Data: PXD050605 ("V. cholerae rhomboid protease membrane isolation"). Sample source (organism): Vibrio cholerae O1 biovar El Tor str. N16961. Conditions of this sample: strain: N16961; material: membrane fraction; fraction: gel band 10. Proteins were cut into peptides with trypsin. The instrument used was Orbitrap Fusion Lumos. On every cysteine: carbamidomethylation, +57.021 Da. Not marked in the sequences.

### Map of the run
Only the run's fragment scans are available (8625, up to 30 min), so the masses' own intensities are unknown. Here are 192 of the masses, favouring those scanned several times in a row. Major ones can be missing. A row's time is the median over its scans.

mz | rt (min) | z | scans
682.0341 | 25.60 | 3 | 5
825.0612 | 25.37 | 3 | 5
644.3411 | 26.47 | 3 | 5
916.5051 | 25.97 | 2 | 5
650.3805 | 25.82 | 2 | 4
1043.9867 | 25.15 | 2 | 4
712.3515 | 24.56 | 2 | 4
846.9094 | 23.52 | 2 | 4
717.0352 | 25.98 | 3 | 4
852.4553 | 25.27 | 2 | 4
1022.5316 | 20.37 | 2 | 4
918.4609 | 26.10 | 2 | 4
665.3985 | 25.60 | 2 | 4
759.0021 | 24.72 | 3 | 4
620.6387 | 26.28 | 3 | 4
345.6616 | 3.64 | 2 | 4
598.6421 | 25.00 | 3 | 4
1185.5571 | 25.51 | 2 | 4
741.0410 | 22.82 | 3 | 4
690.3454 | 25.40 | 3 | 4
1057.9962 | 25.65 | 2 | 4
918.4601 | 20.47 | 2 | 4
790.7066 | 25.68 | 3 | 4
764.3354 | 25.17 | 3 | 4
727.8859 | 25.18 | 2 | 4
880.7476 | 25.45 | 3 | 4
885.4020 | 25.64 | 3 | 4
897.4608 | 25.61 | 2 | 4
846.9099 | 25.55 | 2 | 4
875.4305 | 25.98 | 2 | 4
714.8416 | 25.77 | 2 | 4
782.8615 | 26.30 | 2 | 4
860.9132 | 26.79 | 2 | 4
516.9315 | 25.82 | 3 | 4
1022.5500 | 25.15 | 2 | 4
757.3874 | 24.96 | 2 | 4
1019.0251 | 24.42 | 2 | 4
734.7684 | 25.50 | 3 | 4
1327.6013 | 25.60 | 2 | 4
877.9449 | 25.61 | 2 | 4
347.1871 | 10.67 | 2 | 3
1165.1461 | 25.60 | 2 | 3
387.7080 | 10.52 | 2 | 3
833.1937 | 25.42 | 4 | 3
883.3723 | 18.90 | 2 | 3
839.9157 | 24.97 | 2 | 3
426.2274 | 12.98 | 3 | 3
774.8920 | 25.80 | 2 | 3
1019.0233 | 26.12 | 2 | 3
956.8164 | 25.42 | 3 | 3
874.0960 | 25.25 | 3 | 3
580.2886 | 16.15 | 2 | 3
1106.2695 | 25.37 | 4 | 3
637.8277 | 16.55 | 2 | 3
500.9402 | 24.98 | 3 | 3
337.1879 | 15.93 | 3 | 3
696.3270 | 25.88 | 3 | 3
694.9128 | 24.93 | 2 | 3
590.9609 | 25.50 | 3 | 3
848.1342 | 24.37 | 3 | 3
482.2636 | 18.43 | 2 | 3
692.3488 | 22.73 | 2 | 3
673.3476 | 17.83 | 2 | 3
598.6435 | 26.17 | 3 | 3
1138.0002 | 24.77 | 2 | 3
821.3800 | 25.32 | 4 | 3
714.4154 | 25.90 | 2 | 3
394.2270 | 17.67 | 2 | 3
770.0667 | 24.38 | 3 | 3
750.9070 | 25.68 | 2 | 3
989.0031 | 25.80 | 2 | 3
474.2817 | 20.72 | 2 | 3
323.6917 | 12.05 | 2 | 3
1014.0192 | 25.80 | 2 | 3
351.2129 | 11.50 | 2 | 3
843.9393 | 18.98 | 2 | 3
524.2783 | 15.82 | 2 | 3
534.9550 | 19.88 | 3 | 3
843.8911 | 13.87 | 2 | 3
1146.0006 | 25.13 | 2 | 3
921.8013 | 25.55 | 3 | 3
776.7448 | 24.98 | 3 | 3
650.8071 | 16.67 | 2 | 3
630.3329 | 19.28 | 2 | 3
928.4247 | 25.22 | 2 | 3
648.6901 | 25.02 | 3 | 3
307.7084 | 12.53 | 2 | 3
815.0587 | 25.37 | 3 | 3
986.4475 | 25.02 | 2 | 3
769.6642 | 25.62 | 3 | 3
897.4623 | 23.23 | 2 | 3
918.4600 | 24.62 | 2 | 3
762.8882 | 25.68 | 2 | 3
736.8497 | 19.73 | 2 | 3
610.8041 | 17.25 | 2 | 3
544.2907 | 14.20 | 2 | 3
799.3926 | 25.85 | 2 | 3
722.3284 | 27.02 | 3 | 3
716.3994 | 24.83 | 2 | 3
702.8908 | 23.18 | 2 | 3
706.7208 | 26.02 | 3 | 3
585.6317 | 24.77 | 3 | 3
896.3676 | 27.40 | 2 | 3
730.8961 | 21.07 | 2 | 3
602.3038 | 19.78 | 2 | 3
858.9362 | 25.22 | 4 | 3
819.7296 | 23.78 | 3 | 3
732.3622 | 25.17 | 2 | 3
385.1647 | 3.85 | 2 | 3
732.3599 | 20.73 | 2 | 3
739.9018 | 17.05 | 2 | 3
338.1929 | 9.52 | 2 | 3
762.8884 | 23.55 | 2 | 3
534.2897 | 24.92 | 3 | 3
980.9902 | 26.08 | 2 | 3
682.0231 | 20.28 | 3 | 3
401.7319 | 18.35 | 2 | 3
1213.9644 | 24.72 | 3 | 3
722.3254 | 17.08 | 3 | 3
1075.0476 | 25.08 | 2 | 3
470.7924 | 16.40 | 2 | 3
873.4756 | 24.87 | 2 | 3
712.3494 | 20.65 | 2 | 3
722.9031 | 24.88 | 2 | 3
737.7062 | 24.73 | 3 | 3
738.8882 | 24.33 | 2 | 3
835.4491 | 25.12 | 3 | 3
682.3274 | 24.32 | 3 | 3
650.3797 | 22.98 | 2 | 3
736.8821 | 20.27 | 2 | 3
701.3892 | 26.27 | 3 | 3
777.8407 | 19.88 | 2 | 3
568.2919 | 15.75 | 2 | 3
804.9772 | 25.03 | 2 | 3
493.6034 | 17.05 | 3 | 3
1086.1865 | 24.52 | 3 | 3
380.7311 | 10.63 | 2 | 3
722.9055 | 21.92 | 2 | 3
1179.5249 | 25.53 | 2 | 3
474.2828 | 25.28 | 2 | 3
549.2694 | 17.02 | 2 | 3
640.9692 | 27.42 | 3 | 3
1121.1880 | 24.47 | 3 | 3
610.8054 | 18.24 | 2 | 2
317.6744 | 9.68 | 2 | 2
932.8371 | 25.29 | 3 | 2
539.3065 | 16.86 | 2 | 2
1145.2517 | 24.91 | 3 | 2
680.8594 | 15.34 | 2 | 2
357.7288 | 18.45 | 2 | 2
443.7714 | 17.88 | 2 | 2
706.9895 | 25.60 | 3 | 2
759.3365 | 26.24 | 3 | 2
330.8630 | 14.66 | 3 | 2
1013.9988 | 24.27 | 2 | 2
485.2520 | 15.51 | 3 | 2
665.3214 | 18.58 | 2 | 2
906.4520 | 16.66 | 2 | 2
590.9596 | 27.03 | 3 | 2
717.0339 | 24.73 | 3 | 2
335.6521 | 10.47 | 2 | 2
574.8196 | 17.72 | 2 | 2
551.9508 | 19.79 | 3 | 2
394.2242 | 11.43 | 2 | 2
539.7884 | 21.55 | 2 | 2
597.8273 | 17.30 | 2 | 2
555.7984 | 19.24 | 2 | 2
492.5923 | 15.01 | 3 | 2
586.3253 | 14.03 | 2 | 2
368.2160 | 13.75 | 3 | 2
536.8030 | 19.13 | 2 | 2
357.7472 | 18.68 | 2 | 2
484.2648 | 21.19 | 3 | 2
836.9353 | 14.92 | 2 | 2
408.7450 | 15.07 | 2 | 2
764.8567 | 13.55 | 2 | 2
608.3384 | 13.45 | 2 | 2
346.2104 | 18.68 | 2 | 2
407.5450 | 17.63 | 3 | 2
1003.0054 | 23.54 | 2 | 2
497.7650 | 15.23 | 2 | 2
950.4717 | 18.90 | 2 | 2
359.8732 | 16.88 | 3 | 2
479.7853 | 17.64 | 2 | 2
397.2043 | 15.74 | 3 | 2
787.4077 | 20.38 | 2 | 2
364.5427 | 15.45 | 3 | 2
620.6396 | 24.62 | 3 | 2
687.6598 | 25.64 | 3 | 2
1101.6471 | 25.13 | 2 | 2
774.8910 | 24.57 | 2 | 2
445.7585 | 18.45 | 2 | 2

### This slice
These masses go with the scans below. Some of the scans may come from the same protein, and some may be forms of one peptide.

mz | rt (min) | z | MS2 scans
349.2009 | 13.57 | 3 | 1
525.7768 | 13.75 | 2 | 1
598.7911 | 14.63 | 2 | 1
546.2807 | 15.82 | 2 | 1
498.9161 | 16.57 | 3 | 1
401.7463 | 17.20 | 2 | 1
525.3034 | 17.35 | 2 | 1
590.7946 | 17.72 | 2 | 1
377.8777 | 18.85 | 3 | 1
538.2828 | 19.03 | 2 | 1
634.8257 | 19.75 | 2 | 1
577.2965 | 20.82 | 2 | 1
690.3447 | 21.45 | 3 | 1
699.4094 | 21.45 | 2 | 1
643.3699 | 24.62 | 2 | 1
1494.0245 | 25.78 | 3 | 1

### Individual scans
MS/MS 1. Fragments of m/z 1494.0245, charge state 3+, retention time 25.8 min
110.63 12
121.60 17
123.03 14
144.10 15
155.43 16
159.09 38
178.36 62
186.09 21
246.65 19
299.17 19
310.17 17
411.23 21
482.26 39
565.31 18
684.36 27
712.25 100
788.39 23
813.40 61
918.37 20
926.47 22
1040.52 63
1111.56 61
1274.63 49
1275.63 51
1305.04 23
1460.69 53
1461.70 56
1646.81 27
Interpretation: no reliable match
Some peaks fit a peptide that may have been co-isolated: LDDSWGLAANVGFDYM[Oxidation]LNDSWFLNASVWYANIETTATYK, 3+, precursor 1493.35. Ions: y3+ 411.23, y4+ 482.26, y6+ 684.36, y7+ 813.40, y9+ 1040.52, y10+ 1111.56, y11+ 1274.63, y14+ 1646.81

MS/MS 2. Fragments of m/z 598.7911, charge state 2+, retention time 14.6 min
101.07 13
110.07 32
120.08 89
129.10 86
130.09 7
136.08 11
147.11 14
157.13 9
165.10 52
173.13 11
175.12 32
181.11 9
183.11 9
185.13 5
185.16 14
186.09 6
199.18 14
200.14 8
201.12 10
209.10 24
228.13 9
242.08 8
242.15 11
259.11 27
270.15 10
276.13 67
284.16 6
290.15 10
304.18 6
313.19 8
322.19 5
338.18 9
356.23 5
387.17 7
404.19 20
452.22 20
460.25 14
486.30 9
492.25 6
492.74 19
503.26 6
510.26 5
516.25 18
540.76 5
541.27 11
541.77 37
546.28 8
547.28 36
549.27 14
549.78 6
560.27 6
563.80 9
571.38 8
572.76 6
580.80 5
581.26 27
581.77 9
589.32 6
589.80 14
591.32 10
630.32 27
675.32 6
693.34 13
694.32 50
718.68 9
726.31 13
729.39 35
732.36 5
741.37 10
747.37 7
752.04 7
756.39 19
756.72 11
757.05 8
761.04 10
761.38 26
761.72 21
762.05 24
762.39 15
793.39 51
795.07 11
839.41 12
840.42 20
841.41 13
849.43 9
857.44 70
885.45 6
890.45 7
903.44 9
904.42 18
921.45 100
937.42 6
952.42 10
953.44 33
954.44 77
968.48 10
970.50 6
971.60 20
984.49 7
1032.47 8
Interpretation: FQQVM[Oxidation]SGIDR
ID confidence: almost certain
Peak annotations:
921.45 → y8+
120.08 → imm. F
857.44 → y8-CH4SO+
276.13 → b2+
793.39 → y7+
694.32 → y6+
547.28 → y5+
729.39 → y7-CH4SO+
175.12 → y1+
630.32 → y6-CH4SO+
259.11 → b2-NH3+
452.22 → y8-H2O++
404.19 → b3+
904.42 → y8-NH3+
516.25 → y9-H2O++
460.25 → y4+
101.07 → imm. Q
290.15 → y2+
903.44 → y8-H2O+
1032.47 → y9-NH3+
387.17 → b3-NH3+
503.26 → b4+

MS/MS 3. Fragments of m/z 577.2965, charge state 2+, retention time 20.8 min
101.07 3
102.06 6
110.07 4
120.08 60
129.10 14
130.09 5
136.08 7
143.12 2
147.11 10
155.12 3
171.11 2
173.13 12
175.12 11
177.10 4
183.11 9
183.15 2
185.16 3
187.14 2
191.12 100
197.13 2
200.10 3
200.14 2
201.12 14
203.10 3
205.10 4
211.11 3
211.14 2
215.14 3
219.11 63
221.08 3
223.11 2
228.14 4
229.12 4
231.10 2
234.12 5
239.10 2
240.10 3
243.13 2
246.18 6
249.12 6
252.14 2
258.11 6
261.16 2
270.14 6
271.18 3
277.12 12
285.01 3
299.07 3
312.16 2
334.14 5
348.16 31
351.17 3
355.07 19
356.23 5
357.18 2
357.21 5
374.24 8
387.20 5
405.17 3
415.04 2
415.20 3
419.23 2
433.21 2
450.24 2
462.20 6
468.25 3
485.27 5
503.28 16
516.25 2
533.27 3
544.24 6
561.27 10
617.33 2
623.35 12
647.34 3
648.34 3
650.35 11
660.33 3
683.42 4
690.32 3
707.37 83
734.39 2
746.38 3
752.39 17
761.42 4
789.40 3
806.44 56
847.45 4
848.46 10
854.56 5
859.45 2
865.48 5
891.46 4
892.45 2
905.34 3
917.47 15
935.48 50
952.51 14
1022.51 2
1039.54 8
Interpretation: AFEVGFEQVK
ID confidence: almost certain
Peak annotations:
191.12 → a2+
707.37 → y6+
219.11 → b2+
120.08 → imm. F
806.44 → y7+
935.48 → y8+
348.16 → b3+
503.28 → y4+
917.47 → y8-H2O+
201.12 → int EV-CO
129.10 → y1-H2O+
277.12 → int FE
650.35 → y5+
147.11 → y1+
374.24 → y3+
462.20 → int GFEQ
249.12 → int FE-CO
102.06 → imm. E
246.18 → y2+
258.11 → int EQ
130.09 → y1-NH3+
357.21 → y3-NH3+
485.27 → y4-H2O+
356.23 → y3-H2O+
334.14 → int GFE
229.12 → int EV
228.14 → int QV
177.10 → int GF-CO
205.10 → int GF
211.11 → int EV-H2O
101.07 → imm. Q
533.27 → y9-NH3++
240.10 → int EQ-H2O
468.25 → y8++
200.14 → int QV-CO
433.21 → int FEVG
357.18 → int EQV

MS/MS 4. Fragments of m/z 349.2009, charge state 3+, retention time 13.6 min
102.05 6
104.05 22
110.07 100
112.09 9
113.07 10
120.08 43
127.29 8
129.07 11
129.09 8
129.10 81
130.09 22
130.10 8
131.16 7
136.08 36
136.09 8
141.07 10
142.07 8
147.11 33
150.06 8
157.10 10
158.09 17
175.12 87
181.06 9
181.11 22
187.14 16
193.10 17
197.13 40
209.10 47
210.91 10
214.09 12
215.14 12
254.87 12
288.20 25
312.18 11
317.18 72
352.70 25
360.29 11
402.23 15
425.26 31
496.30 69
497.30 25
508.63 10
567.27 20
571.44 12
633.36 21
Interpretation: ELVAHALHR
ID confidence: almost certain
Peak annotations:
110.07 → imm. H
175.12 → y1+
317.18 → y5++
496.30 → y4+
209.10 → int AH
425.26 → y3+
352.70 → y6++
181.11 → int AH-CO
633.36 → y5+
158.09 → y1-NH3+
402.23 → y7++
215.14 → a2+
312.18 → y2+
112.09 → imm. R-NH3
102.05 → a1+

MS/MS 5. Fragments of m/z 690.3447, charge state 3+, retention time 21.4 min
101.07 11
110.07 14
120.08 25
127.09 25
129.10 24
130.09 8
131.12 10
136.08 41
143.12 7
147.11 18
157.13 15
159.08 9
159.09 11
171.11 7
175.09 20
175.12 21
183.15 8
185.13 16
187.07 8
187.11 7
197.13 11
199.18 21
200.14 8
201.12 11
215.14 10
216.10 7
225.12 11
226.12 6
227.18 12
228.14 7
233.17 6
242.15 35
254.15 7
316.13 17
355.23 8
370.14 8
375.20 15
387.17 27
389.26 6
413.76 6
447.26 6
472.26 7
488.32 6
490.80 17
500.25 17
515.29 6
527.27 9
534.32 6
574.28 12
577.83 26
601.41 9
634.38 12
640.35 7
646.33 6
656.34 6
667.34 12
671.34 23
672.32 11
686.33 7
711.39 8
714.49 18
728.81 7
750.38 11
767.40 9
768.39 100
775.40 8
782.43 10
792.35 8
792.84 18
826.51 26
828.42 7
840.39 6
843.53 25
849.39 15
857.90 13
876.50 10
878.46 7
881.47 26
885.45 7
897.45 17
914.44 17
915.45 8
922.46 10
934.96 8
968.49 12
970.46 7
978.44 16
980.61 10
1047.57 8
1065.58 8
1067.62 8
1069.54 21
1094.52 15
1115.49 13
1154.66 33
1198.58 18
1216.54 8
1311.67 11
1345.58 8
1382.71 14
Interpretation: IQLLQQETHEYYSNFR
ID confidence: highly likely
Peak annotations:
136.08 → imm. Y
242.15 → b2+
120.08 → imm. F
175.12 → y1+
792.84 → y12-NH3++
914.44 → y14++
978.44 → y7+
849.39 → y6+
110.07 → imm. H
1115.49 → y8+
857.90 → y13++
101.07 → imm. Q
225.12 → b2-NH3+
1216.54 → y9+
792.35 → y12-H2O++
355.23 → b3+
1345.58 → y10+
686.33 → y5+
728.81 → y11-NH3++
Probably mixed in: LLSSHELLVLTR, 2+, precursor 690.91. Ions: b2+ 227.18, y4+ 488.32, y5+ 601.41, b6+ 667.34, y6+ 714.49, y7+ 843.53, y9+ 1067.62, y10+ 1154.66

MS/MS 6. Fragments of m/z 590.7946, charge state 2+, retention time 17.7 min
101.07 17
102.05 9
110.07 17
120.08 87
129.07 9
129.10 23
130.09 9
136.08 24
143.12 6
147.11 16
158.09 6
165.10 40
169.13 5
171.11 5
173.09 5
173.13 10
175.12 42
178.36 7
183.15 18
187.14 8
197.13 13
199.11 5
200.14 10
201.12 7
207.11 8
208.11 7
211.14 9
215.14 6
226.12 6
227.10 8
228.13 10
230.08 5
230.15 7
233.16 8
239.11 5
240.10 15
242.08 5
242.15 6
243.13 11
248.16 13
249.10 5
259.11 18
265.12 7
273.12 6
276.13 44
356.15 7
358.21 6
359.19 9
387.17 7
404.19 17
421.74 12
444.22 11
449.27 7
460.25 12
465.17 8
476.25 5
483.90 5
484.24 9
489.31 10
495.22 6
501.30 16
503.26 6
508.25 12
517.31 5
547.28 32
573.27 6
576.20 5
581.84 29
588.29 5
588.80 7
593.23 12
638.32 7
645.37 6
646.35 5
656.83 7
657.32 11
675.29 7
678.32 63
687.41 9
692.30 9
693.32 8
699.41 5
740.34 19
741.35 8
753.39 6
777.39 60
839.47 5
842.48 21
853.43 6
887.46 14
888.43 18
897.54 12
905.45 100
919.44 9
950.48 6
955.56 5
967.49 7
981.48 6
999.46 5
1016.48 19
Compared with scan 2, the neutral mass is about 15.99 Da lighter. Shared peaks include that scan's b2+, b4+, y1+, y4+ and y5+. Moved by the same mass: scan 2's y6+ to 678.32, y7+ to 777.39, y8+ to 905.45.
Interpretation: FQQVMSGIDR
ID confidence: almost certain
Peak annotations:
905.45 → y8+
120.08 → imm. F
678.32 → y6+
777.39 → y7+
276.13 → b2+
175.12 → y1+
547.28 → y5+
1016.48 → y9-NH3+
259.11 → b2-NH3+
888.43 → y8-NH3+
101.07 → imm. Q
460.25 → y4+
508.25 → y9-H2O++
444.22 → y8-H2O++
228.13 → int QV
200.14 → int QV-CO
387.17 → b3-NH3+
503.26 → b4+
158.09 → y1-NH3+
273.12 → y2-NH3+
143.12 → int GI-CO
171.11 → int GI

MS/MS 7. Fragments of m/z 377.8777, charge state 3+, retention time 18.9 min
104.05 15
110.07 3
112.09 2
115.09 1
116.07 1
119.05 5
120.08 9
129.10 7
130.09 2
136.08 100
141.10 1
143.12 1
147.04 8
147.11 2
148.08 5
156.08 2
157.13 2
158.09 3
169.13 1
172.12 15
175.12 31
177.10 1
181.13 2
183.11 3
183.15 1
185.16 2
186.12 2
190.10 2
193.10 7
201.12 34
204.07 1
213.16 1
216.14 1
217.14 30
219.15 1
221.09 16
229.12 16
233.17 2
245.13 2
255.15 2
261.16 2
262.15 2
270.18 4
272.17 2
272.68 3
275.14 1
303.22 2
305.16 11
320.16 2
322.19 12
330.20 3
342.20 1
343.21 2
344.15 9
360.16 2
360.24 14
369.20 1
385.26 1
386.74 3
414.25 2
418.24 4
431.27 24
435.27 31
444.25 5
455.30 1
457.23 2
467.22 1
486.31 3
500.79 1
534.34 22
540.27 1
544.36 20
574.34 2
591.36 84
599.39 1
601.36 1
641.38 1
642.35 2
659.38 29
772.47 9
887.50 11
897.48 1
Interpretation: MIDLDLAGKR
ID confidence: almost certain
Peak annotations:
175.12 → y1+
217.14 → a2+
659.38 → y6+
431.27 → y4+
544.36 → y5+
104.05 → imm. M
360.24 → y3+
887.50 → y8+
772.47 → y7+
344.15 → int DLD
444.25 → y8++
272.68 → y5++
158.09 → y1-NH3+
330.20 → y6++
386.74 → y7++
642.35 → y6-NH3+
343.21 → y3-NH3+
414.25 → y4-NH3+
360.16 → b3+
245.13 → b2+
303.22 → y2+
457.23 → int IDLD
112.09 → imm. R-NH3
216.14 → y4++
342.20 → int IDL
641.38 → y6-H2O+
500.79 → y9++

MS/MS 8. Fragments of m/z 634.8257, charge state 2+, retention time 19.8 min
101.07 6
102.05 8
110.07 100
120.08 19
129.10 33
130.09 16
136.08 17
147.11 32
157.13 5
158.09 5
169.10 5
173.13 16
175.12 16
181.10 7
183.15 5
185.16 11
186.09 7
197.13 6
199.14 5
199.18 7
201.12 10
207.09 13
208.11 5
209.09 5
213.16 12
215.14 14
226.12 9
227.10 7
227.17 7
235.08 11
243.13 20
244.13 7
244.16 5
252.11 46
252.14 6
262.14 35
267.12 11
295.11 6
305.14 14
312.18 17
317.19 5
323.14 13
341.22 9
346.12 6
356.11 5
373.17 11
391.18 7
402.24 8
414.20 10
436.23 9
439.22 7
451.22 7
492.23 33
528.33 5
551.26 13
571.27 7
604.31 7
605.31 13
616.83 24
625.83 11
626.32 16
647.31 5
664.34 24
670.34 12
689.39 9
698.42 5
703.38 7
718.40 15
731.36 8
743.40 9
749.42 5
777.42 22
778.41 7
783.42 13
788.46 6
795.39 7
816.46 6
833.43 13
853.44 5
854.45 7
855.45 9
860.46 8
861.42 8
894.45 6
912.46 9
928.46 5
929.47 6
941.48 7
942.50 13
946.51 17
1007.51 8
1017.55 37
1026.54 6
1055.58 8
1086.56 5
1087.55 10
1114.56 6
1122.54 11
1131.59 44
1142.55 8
Interpretation: HNALDLITEDK
ID confidence: almost certain
Peak annotations:
110.07 → imm. H
252.11 → b2+
1131.59 → y10+
1017.55 → y9+
262.14 → y2+
492.23 → y4+
129.10 → y1-H2O+
147.11 → y1+
664.34 → b6+
777.42 → b7+
946.51 → y8+
130.09 → y1-NH3+
626.32 → precursor-NH3++
718.40 → y6+
305.14 → b3-H2O+
215.14 → int IT
605.31 → y5+
833.43 → y7+
551.26 → b5+
323.14 → b3+
235.08 → b2-NH3+
625.83 → precursor-H2O++
1122.54 → b10+
373.17 → y3-H2O+
414.20 → int NALD
436.23 → b4+
102.05 → imm. E
860.46 → b8-H2O+
1007.51 → b9+
186.09 → int NA
391.18 → y3+
199.18 → int LI-CO
244.13 → y2-H2O+
227.17 → int LI
197.13 → int IT-H2O
346.12 → int TED
1114.56 → y10-NH3+
158.09 → int NA-CO
647.31 → b6-NH3+

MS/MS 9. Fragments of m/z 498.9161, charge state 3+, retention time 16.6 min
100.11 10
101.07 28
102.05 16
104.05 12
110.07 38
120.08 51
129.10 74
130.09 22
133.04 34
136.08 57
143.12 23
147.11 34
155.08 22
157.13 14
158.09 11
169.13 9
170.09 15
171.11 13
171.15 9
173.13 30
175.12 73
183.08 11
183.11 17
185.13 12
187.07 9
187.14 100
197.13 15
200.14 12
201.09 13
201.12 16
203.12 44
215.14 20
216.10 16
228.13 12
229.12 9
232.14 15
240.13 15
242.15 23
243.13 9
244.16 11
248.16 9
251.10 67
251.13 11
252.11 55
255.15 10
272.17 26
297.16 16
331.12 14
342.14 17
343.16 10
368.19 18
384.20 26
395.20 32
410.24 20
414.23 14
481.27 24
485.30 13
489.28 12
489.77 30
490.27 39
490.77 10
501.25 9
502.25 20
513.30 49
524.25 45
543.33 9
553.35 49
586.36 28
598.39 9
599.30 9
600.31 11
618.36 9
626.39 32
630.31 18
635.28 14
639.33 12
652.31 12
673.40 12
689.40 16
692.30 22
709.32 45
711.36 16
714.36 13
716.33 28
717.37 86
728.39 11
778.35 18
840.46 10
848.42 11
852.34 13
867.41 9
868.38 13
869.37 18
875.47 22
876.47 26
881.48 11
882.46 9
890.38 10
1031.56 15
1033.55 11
Interpretation: KGDIVLCGQEYGR
ID confidence: almost certain
Peak annotations:
175.12 → y1+
136.08 → imm. Y
513.30 → b5+
709.32 → y6+
524.25 → y4+
133.04 → imm. C(cam)
626.39 → b6+
395.20 → y3+
101.07 → imm. Q
692.30 → y6-NH3+
869.37 → y7+
102.05 → imm. E
232.14 → y2+
414.23 → b4+
635.28 → y5-NH3+
852.34 → y7-NH3+
652.31 → y5+
158.09 → y1-NH3+
598.39 → a6+

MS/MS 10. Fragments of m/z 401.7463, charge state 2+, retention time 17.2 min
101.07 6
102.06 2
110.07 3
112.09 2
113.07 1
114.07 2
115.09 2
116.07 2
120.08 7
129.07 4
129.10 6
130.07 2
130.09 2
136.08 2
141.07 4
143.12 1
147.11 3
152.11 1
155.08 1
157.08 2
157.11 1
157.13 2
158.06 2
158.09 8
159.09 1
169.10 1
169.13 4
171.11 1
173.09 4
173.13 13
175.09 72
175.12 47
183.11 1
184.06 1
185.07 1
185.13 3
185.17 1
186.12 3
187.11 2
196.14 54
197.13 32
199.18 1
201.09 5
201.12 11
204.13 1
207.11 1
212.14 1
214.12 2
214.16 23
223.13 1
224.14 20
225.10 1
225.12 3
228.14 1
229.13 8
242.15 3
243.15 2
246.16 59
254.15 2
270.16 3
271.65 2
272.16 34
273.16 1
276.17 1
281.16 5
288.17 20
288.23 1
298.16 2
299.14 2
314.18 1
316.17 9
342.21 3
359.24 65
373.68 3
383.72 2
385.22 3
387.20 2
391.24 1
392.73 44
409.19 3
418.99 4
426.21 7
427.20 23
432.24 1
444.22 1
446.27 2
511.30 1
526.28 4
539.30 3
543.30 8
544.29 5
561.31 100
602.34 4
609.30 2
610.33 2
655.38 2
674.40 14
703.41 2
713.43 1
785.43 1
Interpretation: VNVVLMK
ID confidence: about even
Next best: ILESLAR with an M+1 precursor (less likely)
The evidence is split between these peptides.
Peak annotations (best match):
129.10 → y1-H2O+
186.12 → a2+
147.11 → y1+
214.12 → b2+
130.09 → y1-NH3+
703.41 → y6+
391.24 → y3+

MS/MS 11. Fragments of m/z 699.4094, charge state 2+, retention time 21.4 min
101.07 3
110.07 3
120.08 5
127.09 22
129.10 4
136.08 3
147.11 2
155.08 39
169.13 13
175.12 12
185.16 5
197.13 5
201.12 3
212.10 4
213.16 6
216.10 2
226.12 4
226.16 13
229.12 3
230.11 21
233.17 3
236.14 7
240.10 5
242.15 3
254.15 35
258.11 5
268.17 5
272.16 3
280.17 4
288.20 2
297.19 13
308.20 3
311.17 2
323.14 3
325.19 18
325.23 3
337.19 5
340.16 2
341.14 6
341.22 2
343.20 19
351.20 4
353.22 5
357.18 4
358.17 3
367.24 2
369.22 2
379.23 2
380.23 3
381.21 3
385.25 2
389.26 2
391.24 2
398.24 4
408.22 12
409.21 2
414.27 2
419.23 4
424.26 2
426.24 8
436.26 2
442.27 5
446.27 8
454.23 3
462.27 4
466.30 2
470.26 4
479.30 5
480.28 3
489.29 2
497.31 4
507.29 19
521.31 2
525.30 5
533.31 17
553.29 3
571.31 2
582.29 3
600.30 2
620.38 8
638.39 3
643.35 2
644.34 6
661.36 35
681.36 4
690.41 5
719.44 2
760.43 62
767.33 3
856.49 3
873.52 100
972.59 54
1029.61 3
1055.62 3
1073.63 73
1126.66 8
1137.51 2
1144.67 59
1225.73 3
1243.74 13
Interpretation: GPVATVLVQSGTLR
ID confidence: almost certain
Peak annotations:
873.52 → y8+
1073.63 → y10+
760.43 → y7+
1144.67 → y11+
972.59 → y9+
155.08 → b2+
661.36 → y6+
254.15 → b3+
127.09 → a2+
507.29 → b6-H2O+
325.19 → b4+
533.31 → y5+
226.16 → a3+
169.13 → int PV-CO
297.19 → a4+
1243.74 → y12+
408.22 → b5-H2O+
175.12 → y1+
446.27 → y4+
1126.66 → y11-H2O+
426.24 → b5+
620.38 → b7-H2O+
236.14 → b3-H2O+
213.16 → int VL
644.34 → y6-NH3+
197.13 → int PV
690.41 → precursor-H2O++
525.30 → b6+
268.17 → int PVA
185.16 → int VL-CO
497.31 → a6+
398.24 → a5+
201.12 → int TV
638.39 → b7+
101.07 → imm. Q
856.49 → y8-NH3+
1225.73 → y12-H2O+
1055.62 → y10-H2O+
272.16 → int VAT
341.22 → int LVQ
288.20 → y2+
643.35 → y6-H2O+
719.44 → b8-H2O+
369.22 → int PVAT
389.26 → y3+
216.10 → int QS
385.25 → int ATVL

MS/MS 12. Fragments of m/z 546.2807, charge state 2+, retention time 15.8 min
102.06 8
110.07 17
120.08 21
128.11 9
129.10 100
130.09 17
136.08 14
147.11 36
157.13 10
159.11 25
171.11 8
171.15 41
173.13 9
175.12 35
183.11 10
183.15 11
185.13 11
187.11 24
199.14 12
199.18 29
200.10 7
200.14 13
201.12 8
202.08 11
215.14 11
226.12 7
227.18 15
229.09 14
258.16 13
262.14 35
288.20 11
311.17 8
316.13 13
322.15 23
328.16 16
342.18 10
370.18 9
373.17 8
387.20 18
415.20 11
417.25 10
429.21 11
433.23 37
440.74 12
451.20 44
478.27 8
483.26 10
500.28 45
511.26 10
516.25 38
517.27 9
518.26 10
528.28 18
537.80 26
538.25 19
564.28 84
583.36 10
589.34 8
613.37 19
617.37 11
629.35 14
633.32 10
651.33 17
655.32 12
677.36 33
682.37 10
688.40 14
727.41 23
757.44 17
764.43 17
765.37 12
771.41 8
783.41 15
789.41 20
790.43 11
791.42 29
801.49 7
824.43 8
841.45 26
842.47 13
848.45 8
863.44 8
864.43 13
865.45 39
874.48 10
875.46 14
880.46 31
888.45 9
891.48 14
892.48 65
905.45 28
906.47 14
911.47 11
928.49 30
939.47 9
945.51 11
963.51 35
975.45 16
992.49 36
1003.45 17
Interpretation: VSNNLLEM[Oxidation]R
ID confidence: about even
Next best: VSNNLIEM[Oxidation]R (about even)
Leucine and isoleucine cannot be told apart here.
Peak annotations (best match):
564.28 → y4+
500.28 → a5+
451.20 → y3+
992.49 → y8+
175.12 → y1+
677.36 → y5+
928.49 → y8-CH4SO+
791.42 → y6+
905.45 → y7+
841.45 → y7-CH4SO+
159.11 → a2+
187.11 → b2+
322.15 → y2+
727.41 → y6-CH4SO+
613.37 → y5-CH4SO+
528.28 → b5+
387.20 → y6-H2O++
975.45 → y8-NH3+
258.16 → y2-CH4SO+
316.13 → int SNN
415.20 → b4+
511.26 → b5-NH3+
342.18 → int NNL
102.06 → imm. E
Probably mixed in: KAQILFEDK, 2+, precursor 546.31. Ions: y1+ 147.11, b2+ 200.14, y2+ 262.14, y4+ 538.25, y5+ 651.33, y7+ 892.48, y8+ 963.51

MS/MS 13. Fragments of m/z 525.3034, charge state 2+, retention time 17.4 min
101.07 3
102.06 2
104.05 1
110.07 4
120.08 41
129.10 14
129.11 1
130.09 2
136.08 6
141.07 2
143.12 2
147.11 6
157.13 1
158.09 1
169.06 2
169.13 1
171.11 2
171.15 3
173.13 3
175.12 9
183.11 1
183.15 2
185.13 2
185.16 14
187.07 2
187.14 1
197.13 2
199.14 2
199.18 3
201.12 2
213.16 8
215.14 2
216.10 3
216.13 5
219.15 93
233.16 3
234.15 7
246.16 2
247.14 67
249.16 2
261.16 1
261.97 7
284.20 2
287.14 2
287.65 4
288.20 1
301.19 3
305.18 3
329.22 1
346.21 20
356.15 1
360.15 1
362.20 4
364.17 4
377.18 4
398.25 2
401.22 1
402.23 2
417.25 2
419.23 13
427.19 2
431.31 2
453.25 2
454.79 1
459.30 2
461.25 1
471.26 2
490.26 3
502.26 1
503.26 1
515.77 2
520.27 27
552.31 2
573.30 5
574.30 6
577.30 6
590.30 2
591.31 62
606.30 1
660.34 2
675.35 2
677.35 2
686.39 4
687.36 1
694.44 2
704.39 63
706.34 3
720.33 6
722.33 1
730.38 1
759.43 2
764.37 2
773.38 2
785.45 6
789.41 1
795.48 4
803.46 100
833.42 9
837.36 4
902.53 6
Interpretation: FVVLATGGASK
ID confidence: almost certain
Peak annotations:
803.46 → y9+
219.15 → a2+
247.14 → b2+
704.39 → y8+
591.31 → y7+
120.08 → imm. F
520.27 → y6+
346.21 → b3+
129.10 → y1-H2O+
185.16 → int VL-CO
419.23 → y5+
213.16 → int VL
234.15 → y2+
902.53 → y10+
785.45 → y9-H2O+
147.11 → y1+
216.13 → y2-H2O+
573.30 → y7-H2O+
362.20 → y4+
686.39 → y8-H2O+
216.10 → int TGG
305.18 → y3+
171.15 → int VV-CO
284.20 → int VLA
287.14 → int ATGG
130.09 → y1-NH3+
185.13 → int LA
199.14 → int VV
459.30 → b4+
402.23 → y9++
687.36 → y8-NH3+
401.22 → y5-H2O+
502.26 → y6-H2O+
157.13 → int LA-CO

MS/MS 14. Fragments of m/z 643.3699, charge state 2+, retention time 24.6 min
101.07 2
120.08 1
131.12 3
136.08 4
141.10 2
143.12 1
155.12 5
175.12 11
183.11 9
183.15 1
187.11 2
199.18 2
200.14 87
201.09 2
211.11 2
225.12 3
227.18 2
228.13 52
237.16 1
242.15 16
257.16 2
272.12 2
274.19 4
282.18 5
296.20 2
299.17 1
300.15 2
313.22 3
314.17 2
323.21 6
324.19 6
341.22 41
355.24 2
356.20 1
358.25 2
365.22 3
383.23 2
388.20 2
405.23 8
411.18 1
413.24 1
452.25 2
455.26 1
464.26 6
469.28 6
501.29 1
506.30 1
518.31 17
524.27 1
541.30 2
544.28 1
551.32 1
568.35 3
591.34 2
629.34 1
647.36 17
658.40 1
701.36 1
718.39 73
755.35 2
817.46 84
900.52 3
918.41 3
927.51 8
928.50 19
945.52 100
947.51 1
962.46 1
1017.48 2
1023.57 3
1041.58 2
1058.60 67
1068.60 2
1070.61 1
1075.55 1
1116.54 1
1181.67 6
Interpretation: NLLQVAELMVR
ID confidence: almost certain
Peak annotations:
945.52 → y8+
200.14 → a2+
817.46 → y7+
718.39 → y6+
1058.60 → y9+
228.13 → b2+
341.22 → b3+
928.50 → y8-NH3+
647.36 → y5+
518.31 → y4+
242.15 → int LQ
175.12 → y1+
927.51 → y8-H2O+
405.23 → y3+
324.19 → b3-NH3+
323.21 → b3-H2O+
464.26 → y8-H2O++
469.28 → b4+
274.19 → y2+
313.22 → a3+
568.35 → b5+
199.18 → int LL-CO
1041.58 → y9-NH3+
101.07 → imm. Q
211.11 → b2-NH3+
355.24 → int LLQ
388.20 → y3-NH3+
452.25 → b4-NH3+
314.17 → int AEL
257.16 → y2-NH3+
227.18 → int LL
201.09 → int AE
300.15 → int VAE
551.32 → b5-NH3+
413.24 → int VAEL
299.17 → int QVA
701.36 → y6-NH3+
501.29 → y4-NH3+
629.34 → y5-H2O+

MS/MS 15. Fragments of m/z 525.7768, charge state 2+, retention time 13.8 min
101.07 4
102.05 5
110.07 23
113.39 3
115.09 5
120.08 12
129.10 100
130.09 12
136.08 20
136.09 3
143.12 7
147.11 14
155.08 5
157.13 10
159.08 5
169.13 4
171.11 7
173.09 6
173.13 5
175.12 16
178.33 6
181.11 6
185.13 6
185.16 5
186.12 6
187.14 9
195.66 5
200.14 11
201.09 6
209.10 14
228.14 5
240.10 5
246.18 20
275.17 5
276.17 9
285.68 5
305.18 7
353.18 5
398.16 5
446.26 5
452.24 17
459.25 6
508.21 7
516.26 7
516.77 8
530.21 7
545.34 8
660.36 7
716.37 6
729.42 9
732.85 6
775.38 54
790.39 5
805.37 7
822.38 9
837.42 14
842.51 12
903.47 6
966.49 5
Interpretation: FKDDVAEVK
ID confidence: almost certain
Peak annotations:
129.10 → y1-H2O+
775.38 → y7+
246.18 → y2+
452.24 → y8++
147.11 → y1+
130.09 → y1-NH3+
120.08 → imm. F
276.17 → b2+
516.77 → precursor-H2O++
545.34 → y5+
660.36 → y6+
805.37 → b7+
903.47 → y8+
102.05 → imm. E
446.26 → y4+

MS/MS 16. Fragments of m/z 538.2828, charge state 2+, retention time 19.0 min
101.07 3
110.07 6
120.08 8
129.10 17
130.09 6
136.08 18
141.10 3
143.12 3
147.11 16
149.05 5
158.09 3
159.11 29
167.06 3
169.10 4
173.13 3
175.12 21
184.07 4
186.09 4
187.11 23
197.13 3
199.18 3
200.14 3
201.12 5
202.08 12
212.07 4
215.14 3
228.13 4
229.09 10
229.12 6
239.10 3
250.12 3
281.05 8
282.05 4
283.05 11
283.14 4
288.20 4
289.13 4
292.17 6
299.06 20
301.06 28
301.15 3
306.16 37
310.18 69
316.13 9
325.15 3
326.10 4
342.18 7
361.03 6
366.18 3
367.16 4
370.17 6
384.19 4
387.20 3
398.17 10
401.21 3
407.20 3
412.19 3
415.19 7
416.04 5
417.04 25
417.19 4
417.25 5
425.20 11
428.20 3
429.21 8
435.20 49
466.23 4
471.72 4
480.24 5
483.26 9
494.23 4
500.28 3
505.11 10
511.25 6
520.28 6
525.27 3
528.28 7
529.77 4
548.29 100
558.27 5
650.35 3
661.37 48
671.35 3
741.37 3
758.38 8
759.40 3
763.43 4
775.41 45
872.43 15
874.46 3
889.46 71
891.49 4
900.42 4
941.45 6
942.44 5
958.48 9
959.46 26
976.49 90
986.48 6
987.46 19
Interpretation: VSNNLLEMR
ID confidence: about even
Next best: VSNNLIEMR (about even)
Leucine and isoleucine cannot be told apart here.
Peak annotations (best match):
548.29 → y4+
976.49 → y8+
889.46 → y7+
435.20 → y3+
661.37 → y5+
775.41 → y6+
306.16 → y2+
159.11 → a2+
959.46 → y8-NH3+
187.11 → b2+
175.12 → y1+
872.43 → y7-NH3+
202.08 → int SN
229.09 → int NN
398.17 → b4-NH3+
958.48 → y8-H2O+
316.13 → int SNN
429.21 → int SNNL
758.38 → y6-NH3+
415.19 → b4+
528.28 → b5+
342.18 → int NNL
511.25 → b5-NH3+
417.19 → y3-H2O+
529.77 → precursor-NH3++
184.07 → int SN-H2O
289.13 → y2-NH3+
283.14 → b3-H2O+
169.10 → b2-H2O+
228.13 → int NL
158.09 → y1-NH3+
500.28 → a5+
200.14 → int NL-CO
301.15 → b3+
387.20 → a4+

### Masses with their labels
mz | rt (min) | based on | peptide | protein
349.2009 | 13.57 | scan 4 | ELVAHALHR | ntrC
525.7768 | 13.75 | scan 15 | FKDDVAEVK | infB
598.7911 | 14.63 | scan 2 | FQQVM[Oxidation]SGIDR | moaA
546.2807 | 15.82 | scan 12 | VSNNLLEM[Oxidation]R (I or L uncertain) | nadB
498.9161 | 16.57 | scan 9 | KGDIVLCGQEYGR | infB
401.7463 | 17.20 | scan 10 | VNVVLMK (only a guess) | moaA, if the peptide is right
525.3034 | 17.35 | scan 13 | FVVLATGGASK | nadB
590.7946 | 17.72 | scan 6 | FQQVMSGIDR | moaA
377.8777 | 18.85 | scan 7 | MIDLDLAGKR | pgk
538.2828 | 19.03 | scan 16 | VSNNLLEMR (I or L uncertain) | nadB
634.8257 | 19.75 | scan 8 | HNALDLITEDK | nadB
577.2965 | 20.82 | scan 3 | AFEVGFEQVK | moaA
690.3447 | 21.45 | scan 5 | IQLLQQETHEYYSNFR | nadB
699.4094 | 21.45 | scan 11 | GPVATVLVQSGTLR | infB
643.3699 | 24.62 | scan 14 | NLLQVAELMVR | nadB
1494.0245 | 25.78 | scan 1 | unknown | -

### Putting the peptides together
- Scans 2, 3 and 6: 2 peptides of GTP 3',8-cyclase (moaA, Q9KT81). These scans cover residues 146-165 of its 334 residues. Scan 10 may belong here too.
- Scans 5, 8, 12, 13, 14 and 16: 5 peptides of L-aspartate oxidase (nadB, Q9KPA4). These scans cover residues 161-171, 199-209 and 467-502 of its 535 residues.
- Scans 9, 11 and 15: 3 peptides of Translation initiation factor IF-2 (infB, Q9KU80). These scans cover residues 587-613 and 856-864 of its 898 residues.